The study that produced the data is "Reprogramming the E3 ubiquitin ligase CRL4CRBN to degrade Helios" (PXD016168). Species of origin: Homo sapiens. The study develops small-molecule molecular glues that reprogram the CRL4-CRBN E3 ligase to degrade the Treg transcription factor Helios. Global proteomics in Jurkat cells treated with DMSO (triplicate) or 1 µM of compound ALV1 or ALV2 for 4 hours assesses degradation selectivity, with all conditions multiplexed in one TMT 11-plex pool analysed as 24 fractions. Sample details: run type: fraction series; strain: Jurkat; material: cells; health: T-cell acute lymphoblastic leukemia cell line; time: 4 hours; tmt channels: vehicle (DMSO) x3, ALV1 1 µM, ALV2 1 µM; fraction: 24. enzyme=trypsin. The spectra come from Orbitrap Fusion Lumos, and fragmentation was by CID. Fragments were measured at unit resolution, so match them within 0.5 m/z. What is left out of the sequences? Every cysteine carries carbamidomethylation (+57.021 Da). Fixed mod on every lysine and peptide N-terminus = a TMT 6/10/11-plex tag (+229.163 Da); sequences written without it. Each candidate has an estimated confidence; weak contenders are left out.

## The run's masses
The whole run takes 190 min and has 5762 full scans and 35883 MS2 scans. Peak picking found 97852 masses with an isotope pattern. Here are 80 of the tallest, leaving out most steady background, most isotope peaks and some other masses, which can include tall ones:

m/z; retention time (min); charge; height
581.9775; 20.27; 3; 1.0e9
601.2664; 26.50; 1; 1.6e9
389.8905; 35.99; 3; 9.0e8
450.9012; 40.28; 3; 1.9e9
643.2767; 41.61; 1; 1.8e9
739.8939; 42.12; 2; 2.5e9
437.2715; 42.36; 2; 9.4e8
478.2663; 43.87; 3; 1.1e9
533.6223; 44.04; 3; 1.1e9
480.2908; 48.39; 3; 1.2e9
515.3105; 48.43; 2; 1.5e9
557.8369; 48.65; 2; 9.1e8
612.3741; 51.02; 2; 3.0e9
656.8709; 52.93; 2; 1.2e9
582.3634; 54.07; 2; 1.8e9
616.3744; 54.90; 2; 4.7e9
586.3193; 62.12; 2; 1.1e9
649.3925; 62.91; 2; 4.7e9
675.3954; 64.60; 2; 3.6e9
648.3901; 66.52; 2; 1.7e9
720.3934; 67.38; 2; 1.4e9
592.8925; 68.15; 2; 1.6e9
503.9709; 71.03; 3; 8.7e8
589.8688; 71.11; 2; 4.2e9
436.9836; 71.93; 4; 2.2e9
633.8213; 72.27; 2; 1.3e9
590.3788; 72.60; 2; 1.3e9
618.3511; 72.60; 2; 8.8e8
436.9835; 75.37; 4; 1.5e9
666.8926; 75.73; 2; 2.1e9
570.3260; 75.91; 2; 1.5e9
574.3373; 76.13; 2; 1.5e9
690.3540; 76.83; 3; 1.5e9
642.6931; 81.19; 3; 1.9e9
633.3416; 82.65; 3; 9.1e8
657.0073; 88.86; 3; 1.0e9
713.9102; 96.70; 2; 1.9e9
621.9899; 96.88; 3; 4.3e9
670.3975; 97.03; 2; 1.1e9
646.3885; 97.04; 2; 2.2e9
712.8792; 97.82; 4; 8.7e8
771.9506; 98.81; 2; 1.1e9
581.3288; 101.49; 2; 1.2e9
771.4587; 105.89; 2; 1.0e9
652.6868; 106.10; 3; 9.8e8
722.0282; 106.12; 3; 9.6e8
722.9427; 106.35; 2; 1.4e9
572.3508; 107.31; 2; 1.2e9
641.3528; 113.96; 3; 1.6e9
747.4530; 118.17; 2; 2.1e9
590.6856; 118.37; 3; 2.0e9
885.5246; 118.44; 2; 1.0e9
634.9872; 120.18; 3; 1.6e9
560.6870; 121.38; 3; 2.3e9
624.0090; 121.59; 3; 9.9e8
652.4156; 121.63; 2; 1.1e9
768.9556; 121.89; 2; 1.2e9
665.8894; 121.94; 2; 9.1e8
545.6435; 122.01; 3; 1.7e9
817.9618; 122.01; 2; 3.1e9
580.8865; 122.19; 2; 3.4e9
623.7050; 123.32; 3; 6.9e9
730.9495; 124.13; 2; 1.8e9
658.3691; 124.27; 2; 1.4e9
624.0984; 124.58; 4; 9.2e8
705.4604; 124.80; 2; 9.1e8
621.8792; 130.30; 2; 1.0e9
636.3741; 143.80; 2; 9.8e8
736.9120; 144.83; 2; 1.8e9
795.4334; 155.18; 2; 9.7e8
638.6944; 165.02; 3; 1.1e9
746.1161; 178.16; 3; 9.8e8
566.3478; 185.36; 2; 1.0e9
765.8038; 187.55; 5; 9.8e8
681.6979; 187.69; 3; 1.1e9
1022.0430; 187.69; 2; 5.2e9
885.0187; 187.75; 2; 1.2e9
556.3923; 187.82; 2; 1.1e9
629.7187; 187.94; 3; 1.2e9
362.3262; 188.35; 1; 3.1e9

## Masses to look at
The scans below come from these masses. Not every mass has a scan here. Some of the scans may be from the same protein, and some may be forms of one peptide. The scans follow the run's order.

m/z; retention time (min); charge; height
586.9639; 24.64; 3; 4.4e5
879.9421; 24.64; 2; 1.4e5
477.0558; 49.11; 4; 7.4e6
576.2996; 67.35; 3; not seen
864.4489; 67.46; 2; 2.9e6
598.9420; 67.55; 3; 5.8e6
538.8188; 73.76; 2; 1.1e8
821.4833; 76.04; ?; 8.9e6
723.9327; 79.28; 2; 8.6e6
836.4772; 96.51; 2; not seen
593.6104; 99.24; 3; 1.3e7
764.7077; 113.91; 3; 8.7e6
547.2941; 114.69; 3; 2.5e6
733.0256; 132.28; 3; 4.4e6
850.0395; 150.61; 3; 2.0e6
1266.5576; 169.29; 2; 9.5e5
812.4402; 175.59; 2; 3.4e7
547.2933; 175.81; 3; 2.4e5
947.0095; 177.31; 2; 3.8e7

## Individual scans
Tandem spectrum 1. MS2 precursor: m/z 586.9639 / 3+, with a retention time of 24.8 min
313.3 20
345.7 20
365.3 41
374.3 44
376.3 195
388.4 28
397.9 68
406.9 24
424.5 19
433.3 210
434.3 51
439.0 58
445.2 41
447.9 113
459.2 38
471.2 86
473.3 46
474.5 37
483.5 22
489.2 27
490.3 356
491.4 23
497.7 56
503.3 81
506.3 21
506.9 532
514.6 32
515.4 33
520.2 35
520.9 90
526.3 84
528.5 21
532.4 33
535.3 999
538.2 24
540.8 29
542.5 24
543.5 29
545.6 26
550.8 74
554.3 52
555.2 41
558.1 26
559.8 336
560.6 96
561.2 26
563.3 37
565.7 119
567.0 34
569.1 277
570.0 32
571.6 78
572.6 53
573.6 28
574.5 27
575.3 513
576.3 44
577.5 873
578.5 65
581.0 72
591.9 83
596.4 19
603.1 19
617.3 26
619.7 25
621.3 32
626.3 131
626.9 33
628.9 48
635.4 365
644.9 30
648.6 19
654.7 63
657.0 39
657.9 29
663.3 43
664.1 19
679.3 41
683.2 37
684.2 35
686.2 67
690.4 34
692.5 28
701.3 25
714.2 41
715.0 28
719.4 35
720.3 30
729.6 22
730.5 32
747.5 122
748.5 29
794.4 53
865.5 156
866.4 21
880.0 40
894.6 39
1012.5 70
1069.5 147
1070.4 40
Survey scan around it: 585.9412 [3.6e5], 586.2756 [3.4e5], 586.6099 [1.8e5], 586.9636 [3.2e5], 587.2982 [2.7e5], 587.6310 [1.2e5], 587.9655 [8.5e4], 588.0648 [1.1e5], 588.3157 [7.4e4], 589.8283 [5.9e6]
Fragment assignments:
376.3,y1
490.3,y2
577.5,y3
690.4,y4
747.5,y5
894.6,y6
447.9,y6++
445.2,b2
679.3,b4
794.4,b5
865.5,b6
433.3,b6++
1012.5,b7
506.9,b7++
1069.5,b8
535.3,b8++
591.9,b9++
635.4,b10++
515.4,b3-NH3
526.3,b8-H2O++
626.3,b10-H2O++
491.4,y2 isotope
578.5,y3 isotope
748.5,y5 isotope
866.4,b6 isotope
1070.4,b8 isotope
Sequence: SQSM[Oxidation]DAM[Oxidation]GLSNK
ID confidence: high
Runners-up: n/a
From: Rap1 GTPase-activating protein 1 (RAP1GAP, P47736)

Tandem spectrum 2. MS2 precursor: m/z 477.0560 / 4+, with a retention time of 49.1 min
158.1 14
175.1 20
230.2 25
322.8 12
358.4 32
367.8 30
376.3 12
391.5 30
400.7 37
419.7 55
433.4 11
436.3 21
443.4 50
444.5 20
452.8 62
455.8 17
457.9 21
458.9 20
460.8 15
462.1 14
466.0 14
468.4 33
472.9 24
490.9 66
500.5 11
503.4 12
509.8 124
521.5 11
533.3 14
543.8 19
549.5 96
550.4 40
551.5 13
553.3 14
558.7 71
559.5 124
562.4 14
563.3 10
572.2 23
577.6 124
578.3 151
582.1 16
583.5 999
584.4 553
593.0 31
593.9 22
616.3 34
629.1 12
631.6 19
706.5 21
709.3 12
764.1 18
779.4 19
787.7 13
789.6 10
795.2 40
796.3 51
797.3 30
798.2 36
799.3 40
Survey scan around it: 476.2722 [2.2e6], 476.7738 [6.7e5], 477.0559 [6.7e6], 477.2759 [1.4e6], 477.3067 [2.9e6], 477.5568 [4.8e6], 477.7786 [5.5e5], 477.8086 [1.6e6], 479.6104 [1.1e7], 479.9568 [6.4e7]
Fragment assignments:
436.3,y4
706.5,y7
509.8,b9+++
577.6,b11+++
Sequence: GKVKVGVNGFGR
ID confidence: high
Runners-up: n/a
From: Glyceraldehyde-3-phosphate dehydrogenase (GAPDH, P04406)

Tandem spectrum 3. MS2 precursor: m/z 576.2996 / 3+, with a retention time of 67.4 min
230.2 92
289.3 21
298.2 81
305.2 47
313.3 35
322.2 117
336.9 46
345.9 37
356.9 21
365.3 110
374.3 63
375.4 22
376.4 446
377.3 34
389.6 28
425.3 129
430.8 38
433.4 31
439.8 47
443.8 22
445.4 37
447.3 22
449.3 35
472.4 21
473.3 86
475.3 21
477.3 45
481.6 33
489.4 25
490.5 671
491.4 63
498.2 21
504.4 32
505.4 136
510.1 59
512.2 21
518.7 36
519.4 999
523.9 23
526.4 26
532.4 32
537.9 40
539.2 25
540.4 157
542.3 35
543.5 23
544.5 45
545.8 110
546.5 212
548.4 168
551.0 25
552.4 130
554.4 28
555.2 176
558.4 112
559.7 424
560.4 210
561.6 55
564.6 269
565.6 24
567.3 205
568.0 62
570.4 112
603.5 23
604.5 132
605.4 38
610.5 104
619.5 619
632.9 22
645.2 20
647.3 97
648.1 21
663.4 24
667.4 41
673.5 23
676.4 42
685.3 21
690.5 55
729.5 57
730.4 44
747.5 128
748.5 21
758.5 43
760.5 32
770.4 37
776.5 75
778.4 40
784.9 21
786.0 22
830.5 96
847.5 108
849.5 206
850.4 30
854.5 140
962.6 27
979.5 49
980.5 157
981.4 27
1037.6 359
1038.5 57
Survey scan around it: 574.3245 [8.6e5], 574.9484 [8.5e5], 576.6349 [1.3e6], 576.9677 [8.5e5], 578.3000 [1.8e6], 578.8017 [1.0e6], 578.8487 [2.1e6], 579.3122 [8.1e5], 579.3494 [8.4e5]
Against scan 1, this peptide measures about 31.99 Da lighter. The peaks in common include scan 1's b2, y1, y2, y4 and y5. Shifted by that mass, divided by the ion's charge: scan 1's b7 to 980.5, b8 to 1037.6, b8++ to 519.4, b10++ to 619.5.
Fragment assignments:
376.4,y1
490.5,y2
690.5,y4
747.5,y5
439.8,y6++
445.4,b2
532.4,b3
663.4,b4
778.4,b5
849.5,b6
425.3,b6++
980.5,b7
1037.6,b8
519.4,b8++
619.5,b10++
472.4,y2-H2O
473.3,y2-NH3
560.4,y3-NH3
729.5,y5-H2O
610.5,b10-H2O++
570.4,precursor-H2O+++
377.3,y1 isotope
491.4,y2 isotope
561.6,y3-NH3 isotope
748.5,y5 isotope
850.4,b6 isotope
981.4,b7 isotope
1038.5,b8 isotope
Sequence: SQSMDAMGLSNK
ID confidence: high
Runners-up: n/a
From: Rap1 GTPase-activating protein 1 (RAP1GAP, P47736)

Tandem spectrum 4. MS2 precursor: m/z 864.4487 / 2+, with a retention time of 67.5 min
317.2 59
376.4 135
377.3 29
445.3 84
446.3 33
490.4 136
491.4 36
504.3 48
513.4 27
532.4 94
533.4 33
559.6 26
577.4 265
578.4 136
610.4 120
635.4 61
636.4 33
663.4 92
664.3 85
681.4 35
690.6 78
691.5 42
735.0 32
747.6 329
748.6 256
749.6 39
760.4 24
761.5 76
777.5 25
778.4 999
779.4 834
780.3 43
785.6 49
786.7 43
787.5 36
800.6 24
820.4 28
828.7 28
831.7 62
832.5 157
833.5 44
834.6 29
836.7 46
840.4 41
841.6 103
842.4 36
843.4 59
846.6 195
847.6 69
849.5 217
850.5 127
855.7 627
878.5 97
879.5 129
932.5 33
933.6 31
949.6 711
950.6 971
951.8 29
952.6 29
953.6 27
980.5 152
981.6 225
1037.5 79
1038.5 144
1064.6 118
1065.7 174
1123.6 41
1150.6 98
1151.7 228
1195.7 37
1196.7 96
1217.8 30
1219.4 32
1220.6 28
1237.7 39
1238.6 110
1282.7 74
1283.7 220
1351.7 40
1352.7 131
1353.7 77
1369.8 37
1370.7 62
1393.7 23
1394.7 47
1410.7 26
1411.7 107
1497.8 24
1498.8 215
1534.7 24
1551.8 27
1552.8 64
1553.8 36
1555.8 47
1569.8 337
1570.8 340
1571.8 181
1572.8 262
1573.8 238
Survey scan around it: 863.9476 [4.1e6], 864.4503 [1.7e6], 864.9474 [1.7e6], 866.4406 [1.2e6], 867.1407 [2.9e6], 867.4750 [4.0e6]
Fragment assignments:
376.4,y1
490.4,y2
577.4,y3
690.6,y4
747.6,y5
878.5,y6
949.6,y7
1064.6,y8
1195.7,y9
1282.7,y10
1410.7,y11
317.2,b1
445.3,b2
532.4,b3
663.4,b4
778.4,b5
849.5,b6
980.5,b7
1037.5,b8
1150.6,b9
1237.7,b10
1351.7,b11
932.5,y7-NH3
1393.7,y11-NH3
760.4,b5-H2O
761.5,b5-NH3
832.5,b6-NH3
504.3,a3
635.4,a4
377.3,y1 isotope
446.3,b2 isotope
491.4,y2 isotope
533.4,b3 isotope
691.5,y4 isotope
833.5,b6-NH3 isotope
850.5,b6 isotope
Sequence: SQSMDAMGLSNK as its M+1 isotope
ID confidence: high
Runners-up: n/a
From: Rap1 GTPase-activating protein 1 (RAP1GAP, P47736)

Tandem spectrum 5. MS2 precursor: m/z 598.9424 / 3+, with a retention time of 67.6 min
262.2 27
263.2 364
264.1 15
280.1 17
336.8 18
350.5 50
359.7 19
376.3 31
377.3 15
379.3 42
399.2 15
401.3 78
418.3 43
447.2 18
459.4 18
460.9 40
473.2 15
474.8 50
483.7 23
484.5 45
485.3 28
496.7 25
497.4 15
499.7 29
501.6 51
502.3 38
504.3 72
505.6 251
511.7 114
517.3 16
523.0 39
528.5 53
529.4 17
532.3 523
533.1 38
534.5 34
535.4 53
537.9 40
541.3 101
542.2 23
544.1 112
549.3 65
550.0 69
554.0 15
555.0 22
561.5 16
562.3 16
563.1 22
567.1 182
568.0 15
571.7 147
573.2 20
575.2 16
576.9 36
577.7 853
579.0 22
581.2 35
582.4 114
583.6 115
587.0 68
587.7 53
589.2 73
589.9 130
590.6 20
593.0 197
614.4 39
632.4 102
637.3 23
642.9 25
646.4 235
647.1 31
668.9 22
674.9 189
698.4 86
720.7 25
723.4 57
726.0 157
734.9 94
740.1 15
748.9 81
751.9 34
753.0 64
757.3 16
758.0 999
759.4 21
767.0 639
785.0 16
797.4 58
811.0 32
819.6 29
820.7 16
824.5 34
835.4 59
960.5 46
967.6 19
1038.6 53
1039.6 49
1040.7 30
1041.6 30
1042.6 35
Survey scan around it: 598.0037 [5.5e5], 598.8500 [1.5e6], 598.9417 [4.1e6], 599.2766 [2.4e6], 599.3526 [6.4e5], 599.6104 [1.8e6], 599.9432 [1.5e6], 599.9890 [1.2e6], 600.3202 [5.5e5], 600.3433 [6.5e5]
Fragment assignments:
263.2,y2
504.3,y5
698.4,y7
835.4,y8
797.4,b5
960.5,b6
577.7,b8++
646.4,b9++
674.9,b10++
767.0,b12++
511.7,b12+++
544.1,b13+++
758.0,b12-H2O++
Sequence: ESM[Oxidation]FGYHGHGPSPF
ID confidence: high
Runners-up: n/a
From: DNA polymerase delta catalytic subunit (POLD1, P28340)

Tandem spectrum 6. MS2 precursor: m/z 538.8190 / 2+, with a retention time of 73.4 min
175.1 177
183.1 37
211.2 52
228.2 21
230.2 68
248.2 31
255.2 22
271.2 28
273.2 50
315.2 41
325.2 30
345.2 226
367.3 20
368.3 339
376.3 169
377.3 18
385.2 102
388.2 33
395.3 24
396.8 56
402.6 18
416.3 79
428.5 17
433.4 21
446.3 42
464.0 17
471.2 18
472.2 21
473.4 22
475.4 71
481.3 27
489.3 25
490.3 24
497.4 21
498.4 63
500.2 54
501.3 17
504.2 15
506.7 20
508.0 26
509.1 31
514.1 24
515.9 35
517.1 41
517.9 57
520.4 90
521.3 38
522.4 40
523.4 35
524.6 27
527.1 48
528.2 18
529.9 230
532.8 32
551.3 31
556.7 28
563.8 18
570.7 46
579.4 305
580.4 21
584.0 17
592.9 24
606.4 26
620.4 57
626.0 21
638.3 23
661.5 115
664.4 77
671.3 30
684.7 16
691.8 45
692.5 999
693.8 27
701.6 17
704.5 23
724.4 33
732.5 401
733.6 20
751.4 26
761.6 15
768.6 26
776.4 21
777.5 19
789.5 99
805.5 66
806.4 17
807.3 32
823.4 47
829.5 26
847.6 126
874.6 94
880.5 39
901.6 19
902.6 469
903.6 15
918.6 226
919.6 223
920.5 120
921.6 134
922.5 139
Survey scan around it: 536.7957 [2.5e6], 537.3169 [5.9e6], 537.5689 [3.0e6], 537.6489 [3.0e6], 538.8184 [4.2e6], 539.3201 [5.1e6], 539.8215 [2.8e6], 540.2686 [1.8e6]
Fragment assignments:
175.1,y1
385.2,y3
498.4,y4
661.5,y5
732.5,y6
345.2,b1
416.3,b2
579.4,b3
692.5,b4
789.5,b5
902.6,b6
271.2,y2-NH3
368.3,y3-NH3
388.2,a2
551.3,a3
874.6,a6
529.9,precursor-H2O++
580.4,b3 isotope
733.6,y6 isotope
903.6,b6 isotope
Sequence: DAYLPLR
ID confidence: high
Runners-up: n/a
From: DNA polymerase delta catalytic subunit (POLD1, P28340)

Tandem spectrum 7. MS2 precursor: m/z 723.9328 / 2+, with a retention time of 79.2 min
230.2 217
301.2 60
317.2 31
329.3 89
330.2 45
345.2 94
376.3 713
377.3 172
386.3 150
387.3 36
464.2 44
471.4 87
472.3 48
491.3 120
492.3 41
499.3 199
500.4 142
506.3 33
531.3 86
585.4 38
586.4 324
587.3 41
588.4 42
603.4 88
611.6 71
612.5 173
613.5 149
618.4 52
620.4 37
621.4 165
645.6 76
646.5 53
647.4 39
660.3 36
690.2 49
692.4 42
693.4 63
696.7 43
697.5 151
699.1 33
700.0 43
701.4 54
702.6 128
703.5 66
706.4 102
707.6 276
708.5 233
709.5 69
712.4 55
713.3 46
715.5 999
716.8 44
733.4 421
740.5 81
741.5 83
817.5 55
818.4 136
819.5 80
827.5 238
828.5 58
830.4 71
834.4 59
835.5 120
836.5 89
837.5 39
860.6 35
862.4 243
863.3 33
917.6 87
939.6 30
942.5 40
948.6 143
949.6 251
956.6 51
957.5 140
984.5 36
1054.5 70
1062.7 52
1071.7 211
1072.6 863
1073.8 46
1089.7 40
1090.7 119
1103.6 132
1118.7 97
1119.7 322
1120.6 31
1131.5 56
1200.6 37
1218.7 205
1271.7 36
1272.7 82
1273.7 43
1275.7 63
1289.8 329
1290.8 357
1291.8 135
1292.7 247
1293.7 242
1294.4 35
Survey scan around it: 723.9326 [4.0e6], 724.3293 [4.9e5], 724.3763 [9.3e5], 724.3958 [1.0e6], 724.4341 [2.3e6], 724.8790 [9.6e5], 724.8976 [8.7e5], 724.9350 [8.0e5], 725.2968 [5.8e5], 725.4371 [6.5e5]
Fragment assignments:
376.3,y1
491.3,y2
620.4,y3
835.5,y5
948.6,y6
531.3,y7++
1118.7,y8
329.3,b1
386.3,b2
499.3,b3
612.5,b4
740.5,b5
827.5,b6
956.6,b7
1071.7,b8
603.4,y3-NH3
817.5,y5-H2O
818.4,y5-NH3
939.6,b7-NH3
1054.5,b8-NH3
301.2,a1
471.4,a3
377.3,y1 isotope
387.3,b2 isotope
492.3,y2 isotope
819.5,y5-NH3 isotope
828.5,b6 isotope
Sequence: VGILQSEDK
ID confidence: high
Runners-up: n/a
From: Zinc finger BED domain-containing protein 5 (ZBED5, Q49AG3)

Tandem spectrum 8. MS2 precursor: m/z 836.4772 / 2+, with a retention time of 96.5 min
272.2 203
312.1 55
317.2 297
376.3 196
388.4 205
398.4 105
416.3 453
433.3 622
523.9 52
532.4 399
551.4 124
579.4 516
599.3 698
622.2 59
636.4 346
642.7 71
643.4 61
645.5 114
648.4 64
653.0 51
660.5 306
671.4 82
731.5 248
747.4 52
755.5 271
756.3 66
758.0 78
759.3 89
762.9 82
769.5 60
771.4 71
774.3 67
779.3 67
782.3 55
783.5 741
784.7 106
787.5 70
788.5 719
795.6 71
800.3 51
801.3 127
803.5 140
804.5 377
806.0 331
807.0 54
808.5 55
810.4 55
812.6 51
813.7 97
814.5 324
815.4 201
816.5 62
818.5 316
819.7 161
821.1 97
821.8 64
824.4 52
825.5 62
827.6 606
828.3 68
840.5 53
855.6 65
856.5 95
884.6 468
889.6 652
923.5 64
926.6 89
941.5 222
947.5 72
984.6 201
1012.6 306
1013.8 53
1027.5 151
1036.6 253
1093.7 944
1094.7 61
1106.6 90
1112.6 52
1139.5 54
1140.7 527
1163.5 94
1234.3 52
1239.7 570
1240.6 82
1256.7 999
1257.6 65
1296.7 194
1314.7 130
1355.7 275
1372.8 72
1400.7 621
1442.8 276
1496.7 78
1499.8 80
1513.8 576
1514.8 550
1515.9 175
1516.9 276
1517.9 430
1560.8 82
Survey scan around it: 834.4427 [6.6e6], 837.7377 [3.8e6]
Fragment assignments:
376.3,y1
433.3,y2
532.4,y3
660.5,y4
731.5,y5
788.5,y6
889.6,y7
1036.6,y8
1093.7,y9
1256.7,y10
1355.7,y11
317.2,b1
416.3,b2
579.4,b3
636.4,b4
783.5,b5
884.6,b6
941.5,b7
1012.6,b8
1140.7,b9
1239.7,b10
1296.7,b11
643.4,y4-NH3
398.4,b2-H2O
923.5,b7-H2O
388.4,a2
551.4,a3
755.5,a5
984.6,a8
1112.6,a9
827.6,precursor-H2O++
1094.7,y9 isotope
1240.6,b10 isotope
1257.6,y10 isotope
Sequence: SVYGFTGAQVGK
ID confidence: high
Runners-up: n/a
From: DNA polymerase delta catalytic subunit (POLD1, P28340)

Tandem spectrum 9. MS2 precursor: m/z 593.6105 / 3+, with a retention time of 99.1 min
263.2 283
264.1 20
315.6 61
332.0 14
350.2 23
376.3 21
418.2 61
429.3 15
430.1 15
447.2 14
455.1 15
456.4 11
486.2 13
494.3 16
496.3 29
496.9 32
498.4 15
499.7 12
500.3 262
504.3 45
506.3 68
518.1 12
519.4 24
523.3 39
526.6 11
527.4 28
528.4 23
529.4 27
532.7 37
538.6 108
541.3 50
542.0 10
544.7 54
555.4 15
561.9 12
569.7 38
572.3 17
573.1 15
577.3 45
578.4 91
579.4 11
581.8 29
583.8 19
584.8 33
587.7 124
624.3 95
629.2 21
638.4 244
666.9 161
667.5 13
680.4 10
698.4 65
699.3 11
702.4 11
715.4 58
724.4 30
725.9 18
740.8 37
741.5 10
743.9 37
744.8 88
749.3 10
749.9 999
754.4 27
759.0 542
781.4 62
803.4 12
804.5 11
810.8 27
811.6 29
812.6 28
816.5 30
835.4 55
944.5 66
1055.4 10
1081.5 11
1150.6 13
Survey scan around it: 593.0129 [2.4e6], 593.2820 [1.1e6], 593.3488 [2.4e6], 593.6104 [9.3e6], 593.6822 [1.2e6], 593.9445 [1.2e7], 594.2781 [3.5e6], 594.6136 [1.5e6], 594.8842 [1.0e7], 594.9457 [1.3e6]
Compared with scan 5, the neutral mass is about 16.00 Da lighter. The peaks in common include scan 5's y2, y5, y7 and y8. Shifted by that mass, divided by the ion's charge: scan 5's b5 to 781.4, b6 to 944.5, b8++ to 569.7, b9++ to 638.4, b10++ to 666.9.
Fragment assignments:
263.2,y2
350.2,y3
504.3,y5
698.4,y7
835.4,y8
577.3,b3
724.4,b4
781.4,b5
944.5,b6
541.3,b7++
569.7,b8++
638.4,b9++
666.9,b10++
715.4,b11++
759.0,b12++
538.6,b13+++
624.3,y6-NH3
749.9,b12-H2O++
587.7,precursor-H2O+++
699.3,y7 isotope
Sequence: ESMFGYHGHGPSPF
ID confidence: high
Runners-up: n/a
From: DNA polymerase delta catalytic subunit (POLD1, P28340)

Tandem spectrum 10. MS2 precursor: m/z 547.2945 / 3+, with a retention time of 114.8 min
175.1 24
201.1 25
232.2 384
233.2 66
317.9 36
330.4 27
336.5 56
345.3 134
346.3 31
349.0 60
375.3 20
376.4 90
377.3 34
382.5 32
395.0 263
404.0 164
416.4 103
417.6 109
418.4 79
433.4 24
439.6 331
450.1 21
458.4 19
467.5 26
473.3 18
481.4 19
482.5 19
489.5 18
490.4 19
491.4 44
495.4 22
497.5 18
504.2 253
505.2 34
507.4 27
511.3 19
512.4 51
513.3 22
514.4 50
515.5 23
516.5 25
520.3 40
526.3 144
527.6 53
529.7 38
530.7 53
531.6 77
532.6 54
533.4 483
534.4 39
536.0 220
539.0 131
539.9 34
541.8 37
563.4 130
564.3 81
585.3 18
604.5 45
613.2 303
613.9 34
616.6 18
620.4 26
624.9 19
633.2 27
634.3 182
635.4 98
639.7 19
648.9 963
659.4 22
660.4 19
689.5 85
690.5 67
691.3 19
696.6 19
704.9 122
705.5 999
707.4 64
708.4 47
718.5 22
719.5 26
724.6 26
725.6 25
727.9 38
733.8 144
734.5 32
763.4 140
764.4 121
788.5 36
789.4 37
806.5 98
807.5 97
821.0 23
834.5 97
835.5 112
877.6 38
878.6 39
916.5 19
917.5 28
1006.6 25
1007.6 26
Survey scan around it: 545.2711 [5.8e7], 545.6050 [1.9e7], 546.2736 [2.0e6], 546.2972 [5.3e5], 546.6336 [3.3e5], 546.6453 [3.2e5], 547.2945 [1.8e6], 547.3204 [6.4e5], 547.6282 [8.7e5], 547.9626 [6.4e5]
Fragment assignments:
175.1,y1
232.2,y2
345.3,y3
416.4,y4
563.4,y5
634.3,y6
763.4,y7
834.5,y8
417.6,y8++
533.4,b3
620.4,b4
707.4,b5
806.5,b6
404.0,b6++
877.6,b7
439.6,b7++
1006.6,b8
504.2,b8++
613.2,b10++
704.9,b12++
733.8,b13++
689.5,b5-H2O
788.5,b6-H2O
534.4,b3 isotope
635.4,y6 isotope
Sequence: FGVSSVAEAM[Oxidation]ALGR
ID confidence: high
Runners-up: n/a
From: DNA polymerase delta catalytic subunit (POLD1, P28340)

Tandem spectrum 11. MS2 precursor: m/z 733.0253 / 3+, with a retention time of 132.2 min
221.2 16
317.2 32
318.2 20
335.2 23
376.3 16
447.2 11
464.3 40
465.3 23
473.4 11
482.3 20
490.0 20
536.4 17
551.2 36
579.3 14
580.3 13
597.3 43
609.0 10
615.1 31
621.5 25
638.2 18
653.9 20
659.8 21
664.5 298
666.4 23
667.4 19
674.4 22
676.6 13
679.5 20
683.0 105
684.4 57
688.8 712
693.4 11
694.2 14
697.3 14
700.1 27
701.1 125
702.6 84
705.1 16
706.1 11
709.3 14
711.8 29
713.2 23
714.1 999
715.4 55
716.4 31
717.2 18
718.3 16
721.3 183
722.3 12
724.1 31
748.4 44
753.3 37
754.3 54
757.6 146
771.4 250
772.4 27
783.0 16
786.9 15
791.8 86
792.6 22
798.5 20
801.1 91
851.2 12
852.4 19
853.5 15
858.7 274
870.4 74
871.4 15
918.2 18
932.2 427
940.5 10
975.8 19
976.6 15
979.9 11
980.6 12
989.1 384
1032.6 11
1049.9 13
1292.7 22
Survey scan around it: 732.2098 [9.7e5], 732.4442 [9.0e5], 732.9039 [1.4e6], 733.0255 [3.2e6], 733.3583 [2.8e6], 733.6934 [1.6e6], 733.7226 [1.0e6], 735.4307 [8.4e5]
Fragment assignments:
335.2,y3
597.3,y5
684.4,y6
771.4,y7
870.4,y8
615.1,b9++
664.5,b10++
714.1,b11++
757.6,b12++
801.1,b13++
858.7,b14++
932.2,b15++
989.1,b16++
317.2,y3-H2O
464.3,y4-H2O
666.4,y6-H2O
753.3,y7-H2O
754.3,y7-NH3
715.4,b5-H2O
716.4,b5-H2O isotope
772.4,y7 isotope
871.4,y8 isotope
Sequence: GILGYTEHQVVSSDFNSD
ID confidence: high
Runners-up: n/a
From: Glyceraldehyde-3-phosphate dehydrogenase (GAPDH, P04406)

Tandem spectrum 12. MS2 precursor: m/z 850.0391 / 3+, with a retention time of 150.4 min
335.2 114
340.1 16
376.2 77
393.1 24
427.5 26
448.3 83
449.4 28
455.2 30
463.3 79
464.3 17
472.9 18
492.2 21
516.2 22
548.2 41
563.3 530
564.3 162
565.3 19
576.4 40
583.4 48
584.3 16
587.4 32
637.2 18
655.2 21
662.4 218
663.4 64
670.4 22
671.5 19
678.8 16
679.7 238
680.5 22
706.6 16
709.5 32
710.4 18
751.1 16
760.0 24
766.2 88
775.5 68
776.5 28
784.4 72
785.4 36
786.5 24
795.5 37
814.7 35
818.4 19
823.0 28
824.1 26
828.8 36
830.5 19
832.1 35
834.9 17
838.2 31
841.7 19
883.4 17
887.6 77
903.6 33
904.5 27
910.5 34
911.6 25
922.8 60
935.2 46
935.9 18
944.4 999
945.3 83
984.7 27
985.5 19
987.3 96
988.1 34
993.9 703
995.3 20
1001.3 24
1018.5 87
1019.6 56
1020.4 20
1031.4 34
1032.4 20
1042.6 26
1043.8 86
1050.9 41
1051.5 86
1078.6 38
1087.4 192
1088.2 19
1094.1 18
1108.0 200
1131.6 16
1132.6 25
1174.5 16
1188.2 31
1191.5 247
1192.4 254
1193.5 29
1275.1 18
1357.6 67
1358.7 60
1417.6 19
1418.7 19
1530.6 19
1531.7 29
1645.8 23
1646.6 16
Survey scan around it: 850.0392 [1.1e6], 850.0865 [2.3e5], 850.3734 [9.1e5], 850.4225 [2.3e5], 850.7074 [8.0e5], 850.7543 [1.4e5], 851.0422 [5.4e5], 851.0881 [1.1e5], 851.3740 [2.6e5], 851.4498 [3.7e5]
Fragment assignments:
335.2,y2
448.3,y3
563.3,y4
662.4,y5
775.5,y6
903.6,y7
1018.5,y8
1131.6,y9
1357.6,y11
679.7,y11++
492.2,b2
655.2,b3
784.4,b4
1031.4,b6
1191.5,b7
1530.6,b10
766.2,b10++
1645.8,b11
993.9,b14++
1050.9,b15++
670.4,y11-H2O++
944.4,b5 or b13++
449.4,y3 isotope
564.3,y4 isotope
663.4,y5 isotope
776.5,y6 isotope
785.4,b4 isotope
1019.6,y8 isotope
1032.4,b6 isotope
1358.7,y11 isotope
1646.6,b11 isotope
Sequence: DM[Oxidation]YECSCPELDQLVDICR
ID confidence: high
Runners-up: n/a
From: N-acetylgalactosamine kinase (GALK2, Q01415)

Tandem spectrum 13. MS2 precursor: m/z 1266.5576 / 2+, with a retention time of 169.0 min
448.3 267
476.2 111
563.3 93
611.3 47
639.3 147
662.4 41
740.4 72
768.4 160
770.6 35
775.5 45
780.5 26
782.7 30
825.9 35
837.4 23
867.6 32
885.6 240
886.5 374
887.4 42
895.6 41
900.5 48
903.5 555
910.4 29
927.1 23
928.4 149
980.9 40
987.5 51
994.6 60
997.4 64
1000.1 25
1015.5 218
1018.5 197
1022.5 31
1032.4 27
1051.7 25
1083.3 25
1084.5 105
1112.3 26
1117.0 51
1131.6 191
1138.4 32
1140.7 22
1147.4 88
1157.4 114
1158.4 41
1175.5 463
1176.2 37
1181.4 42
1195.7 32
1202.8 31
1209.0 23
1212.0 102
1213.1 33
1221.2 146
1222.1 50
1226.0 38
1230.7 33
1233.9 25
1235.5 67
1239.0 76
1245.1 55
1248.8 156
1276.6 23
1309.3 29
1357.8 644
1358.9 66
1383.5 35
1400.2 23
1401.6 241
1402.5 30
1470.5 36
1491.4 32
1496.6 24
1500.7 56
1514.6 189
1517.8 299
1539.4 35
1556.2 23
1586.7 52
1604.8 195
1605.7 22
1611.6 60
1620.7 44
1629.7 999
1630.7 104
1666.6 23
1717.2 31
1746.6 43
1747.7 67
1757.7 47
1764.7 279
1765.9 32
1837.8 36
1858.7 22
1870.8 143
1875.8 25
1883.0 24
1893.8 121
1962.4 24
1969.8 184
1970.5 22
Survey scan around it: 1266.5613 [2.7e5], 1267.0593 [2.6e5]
Against scan 12, this peptide measures about 15.99 Da lighter. Shared peaks include scan 12's y4, y5, y6, y7, y8, y9 and y11. Shifted by that mass: that scan's b2 to 476.2, b3 to 639.3, b4 to 768.4, b6 to 1015.5, b7 to 1175.5.
Fragment assignments:
563.3,y4
662.4,y5
775.5,y6
903.5,y7
1018.5,y8
1131.6,y9
1357.8,y11
1517.8,y12
1604.8,y13
1764.7,y14
1893.8,y15
476.2,b2
639.3,b3
768.4,b4
928.4,b5
1015.5,b6
1175.5,b7
1401.6,b9
1514.6,b10
1629.7,b11
1757.7,b12
1870.8,b13
1969.8,b14
885.6,y7-H2O
886.5,y7-NH3
1500.7,y12-NH3
1586.7,y13-H2O
1747.7,y14-NH3
1875.8,y15-H2O
910.4,b5-H2O
997.4,b6-H2O
1157.4,b7-H2O
1383.5,b9-H2O
1496.6,b10-H2O
1611.6,b11-H2O
611.3,a3
740.4,a4
900.5,a5
987.5,a6
1147.4,a7
448.3,y3 or a2
887.4,y7-NH3 isotope
1358.9,y11 isotope
1402.5,b9 isotope
1605.7,y13 isotope
1630.7,b11 isotope
Sequence: DMYECSCPELDQLVDICR
ID confidence: high
Runners-up: n/a
From: N-acetylgalactosamine kinase (GALK2, Q01415)

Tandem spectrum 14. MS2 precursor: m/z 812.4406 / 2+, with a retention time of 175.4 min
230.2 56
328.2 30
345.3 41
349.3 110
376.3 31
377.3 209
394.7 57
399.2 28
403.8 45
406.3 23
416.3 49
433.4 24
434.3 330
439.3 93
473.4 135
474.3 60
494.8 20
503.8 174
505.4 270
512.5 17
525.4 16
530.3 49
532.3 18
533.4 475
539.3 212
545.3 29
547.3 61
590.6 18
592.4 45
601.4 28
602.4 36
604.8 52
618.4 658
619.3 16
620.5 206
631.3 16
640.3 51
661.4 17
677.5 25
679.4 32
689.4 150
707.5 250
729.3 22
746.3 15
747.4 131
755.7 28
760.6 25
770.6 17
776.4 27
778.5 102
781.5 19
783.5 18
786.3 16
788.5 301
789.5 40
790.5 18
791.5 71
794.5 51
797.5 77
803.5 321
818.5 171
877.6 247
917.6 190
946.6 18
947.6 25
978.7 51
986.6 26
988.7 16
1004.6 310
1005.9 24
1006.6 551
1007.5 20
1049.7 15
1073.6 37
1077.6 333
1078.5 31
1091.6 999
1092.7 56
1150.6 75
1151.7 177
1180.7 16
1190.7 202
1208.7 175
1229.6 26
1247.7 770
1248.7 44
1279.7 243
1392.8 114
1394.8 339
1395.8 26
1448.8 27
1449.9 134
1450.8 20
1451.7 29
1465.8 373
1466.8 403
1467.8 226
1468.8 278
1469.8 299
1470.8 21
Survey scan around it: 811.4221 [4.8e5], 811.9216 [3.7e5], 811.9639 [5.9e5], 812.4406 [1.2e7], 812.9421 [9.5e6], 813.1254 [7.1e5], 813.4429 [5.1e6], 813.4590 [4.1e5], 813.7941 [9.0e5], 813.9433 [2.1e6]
Compared with scan 10, this peptide measures about 16.00 Da lighter. The peaks in common include that scan's b3, b4, b5, b7, b8 and y3. Shifted by that mass: that scan's y5 to 547.3, y6 to 618.4, y7 to 747.4, y8 to 818.5.
Fragment assignments:
345.3,y3
547.3,y5
618.4,y6
747.4,y7
818.5,y8
917.6,y9
1004.6,y10
1091.6,y11
1190.7,y12
1247.7,y13
377.3,b1
434.3,b2
533.4,b3
620.5,b4
707.5,b5
877.6,b7
1006.6,b8
1077.6,b9
1208.7,b10
1279.7,b11
1392.8,b12
1449.9,b13
328.2,y3-NH3
399.2,y4-NH3
530.3,y5-NH3
601.4,y6-NH3
986.6,y10-H2O
1073.6,y11-H2O
602.4,b4-H2O
689.4,b5-H2O
788.5,b6-H2O
349.3,a1
406.3,a2
505.4,a3
592.4,a4
679.4,a5
778.5,a6
978.7,a8
803.5,precursor-H2O++
619.3,y6 isotope
1007.5,b8 isotope
1078.5,b9 isotope
1092.7,y11 isotope
1248.7,y13 isotope
1450.8,b13 isotope
Sequence: FGVSSVAEAMALGR
ID confidence: high
Runners-up: n/a
From: DNA polymerase delta catalytic subunit (POLD1, P28340)

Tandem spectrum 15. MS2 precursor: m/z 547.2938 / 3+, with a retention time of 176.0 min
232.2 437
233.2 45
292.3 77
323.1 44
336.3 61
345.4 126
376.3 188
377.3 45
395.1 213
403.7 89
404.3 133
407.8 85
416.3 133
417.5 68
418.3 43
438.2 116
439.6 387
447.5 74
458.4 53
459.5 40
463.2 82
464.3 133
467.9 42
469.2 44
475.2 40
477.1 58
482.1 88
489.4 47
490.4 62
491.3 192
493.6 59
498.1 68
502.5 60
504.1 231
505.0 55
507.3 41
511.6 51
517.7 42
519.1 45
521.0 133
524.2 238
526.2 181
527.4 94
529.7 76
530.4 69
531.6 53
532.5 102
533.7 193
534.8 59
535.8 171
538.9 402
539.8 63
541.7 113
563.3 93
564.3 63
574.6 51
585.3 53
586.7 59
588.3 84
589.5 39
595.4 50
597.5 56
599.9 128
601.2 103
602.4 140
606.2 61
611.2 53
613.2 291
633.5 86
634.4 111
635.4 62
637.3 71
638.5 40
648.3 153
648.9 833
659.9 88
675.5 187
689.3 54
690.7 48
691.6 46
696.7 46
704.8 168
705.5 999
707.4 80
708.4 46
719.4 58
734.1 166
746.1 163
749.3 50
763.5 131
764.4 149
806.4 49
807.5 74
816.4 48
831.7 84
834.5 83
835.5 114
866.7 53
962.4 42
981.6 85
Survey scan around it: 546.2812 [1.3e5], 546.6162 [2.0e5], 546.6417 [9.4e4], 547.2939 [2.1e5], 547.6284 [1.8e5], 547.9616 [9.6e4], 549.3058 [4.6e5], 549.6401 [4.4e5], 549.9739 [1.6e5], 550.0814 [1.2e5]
The same precursor as scan 10, but 61 min later. Shared peaks include scan 10's b12++, y2, y3, y4, y5, y6, y7 and y8.
Fragment assignments:
232.2,y2
345.4,y3
416.3,y4
563.3,y5
634.4,y6
763.5,y7
834.5,y8
707.4,b5
806.4,b6
439.6,b7++
504.1,b8++
538.9,b9++
613.2,b10++
648.3,b11++
704.8,b12++
602.4,b4-H2O
708.4,b5 isotope
Sequence: FGVSSVAEAM[Oxidation]ALGR
ID confidence: fairly high
Runners-up: n/a
From: DNA polymerase delta catalytic subunit (POLD1, P28340)

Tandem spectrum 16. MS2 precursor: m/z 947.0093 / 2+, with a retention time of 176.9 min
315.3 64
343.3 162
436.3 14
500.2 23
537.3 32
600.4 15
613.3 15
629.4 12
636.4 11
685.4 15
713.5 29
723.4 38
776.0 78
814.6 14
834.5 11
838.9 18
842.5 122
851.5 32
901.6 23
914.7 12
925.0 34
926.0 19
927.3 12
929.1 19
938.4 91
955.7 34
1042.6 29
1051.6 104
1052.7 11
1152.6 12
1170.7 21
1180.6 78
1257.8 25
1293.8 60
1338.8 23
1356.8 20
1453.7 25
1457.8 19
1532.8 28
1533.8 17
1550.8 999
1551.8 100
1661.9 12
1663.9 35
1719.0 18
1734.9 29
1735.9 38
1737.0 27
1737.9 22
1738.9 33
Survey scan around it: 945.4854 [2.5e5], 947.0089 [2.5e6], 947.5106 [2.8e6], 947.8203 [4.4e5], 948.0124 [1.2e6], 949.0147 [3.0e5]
Fragment assignments:
436.3,y4
537.3,y5
636.4,y6
723.4,y7
851.5,y8
1051.6,y10
1180.6,y11
1293.8,y12
1453.7,y13
1550.8,y14
776.0,y14++
343.3,b1
600.4,b3
713.5,b4
842.5,b5
955.7,b6
1042.6,b7
1170.7,b8
1257.8,b9
1356.8,b10
1457.8,b11
1661.9,b13
1719.0,b14
1532.8,y14-H2O
1338.8,b10-H2O
315.3,a1
1052.7,y10 isotope
1551.8,y14 isotope
Sequence: LPCLEISQSVTGFGR
ID confidence: high
Runners-up: n/a
From: DNA polymerase delta catalytic subunit (POLD1, P28340)

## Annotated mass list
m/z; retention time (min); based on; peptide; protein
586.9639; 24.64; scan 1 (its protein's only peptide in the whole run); SQSM[Oxidation]DAM[Oxidation]GLSNK; RAP1GAP (rests on one peptide)
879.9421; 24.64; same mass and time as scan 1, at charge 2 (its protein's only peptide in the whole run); SQSM[Oxidation]DAM[Oxidation]GLSNK; RAP1GAP (rests on one peptide)
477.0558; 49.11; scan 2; GKVKVGVNGFGR; GAPDH
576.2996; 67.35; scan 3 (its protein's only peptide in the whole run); SQSMDAMGLSNK; RAP1GAP (rests on one peptide)
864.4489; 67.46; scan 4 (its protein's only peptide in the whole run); SQSMDAMGLSNK as its M+1 isotope; RAP1GAP (rests on one peptide)
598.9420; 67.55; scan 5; ESM[Oxidation]FGYHGHGPSPF; POLD1
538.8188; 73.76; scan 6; DAYLPLR; POLD1
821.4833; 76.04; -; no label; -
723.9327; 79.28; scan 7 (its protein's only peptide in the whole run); VGILQSEDK; ZBED5 (rests on one peptide)
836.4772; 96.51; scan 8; SVYGFTGAQVGK; POLD1
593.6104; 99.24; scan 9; ESMFGYHGHGPSPF; POLD1
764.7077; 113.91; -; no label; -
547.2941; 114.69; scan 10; FGVSSVAEAM[Oxidation]ALGR; POLD1
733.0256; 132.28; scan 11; GILGYTEHQVVSSDFNSD; GAPDH
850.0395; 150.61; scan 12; DM[Oxidation]YECSCPELDQLVDICR; GALK2
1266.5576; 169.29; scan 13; DMYECSCPELDQLVDICR; GALK2
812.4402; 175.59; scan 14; FGVSSVAEAMALGR; POLD1
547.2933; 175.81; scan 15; FGVSSVAEAM[Oxidation]ALGR; POLD1
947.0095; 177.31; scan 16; LPCLEISQSVTGFGR; POLD1

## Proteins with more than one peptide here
- Scans 2 and 11: 2 peptides of Glyceraldehyde-3-phosphate dehydrogenase (GAPDH, P04406). These scans cover residues 2-13 and 272-289 of its 335 residues.
- Scans 5, 6, 8, 9, 10, 14, 15 and 16: 5 peptides of DNA polymerase delta catalytic subunit (POLD1, P28340). These scans cover residues 196-209, 515-521, 699-725 and 763-776 of its 1107 residues.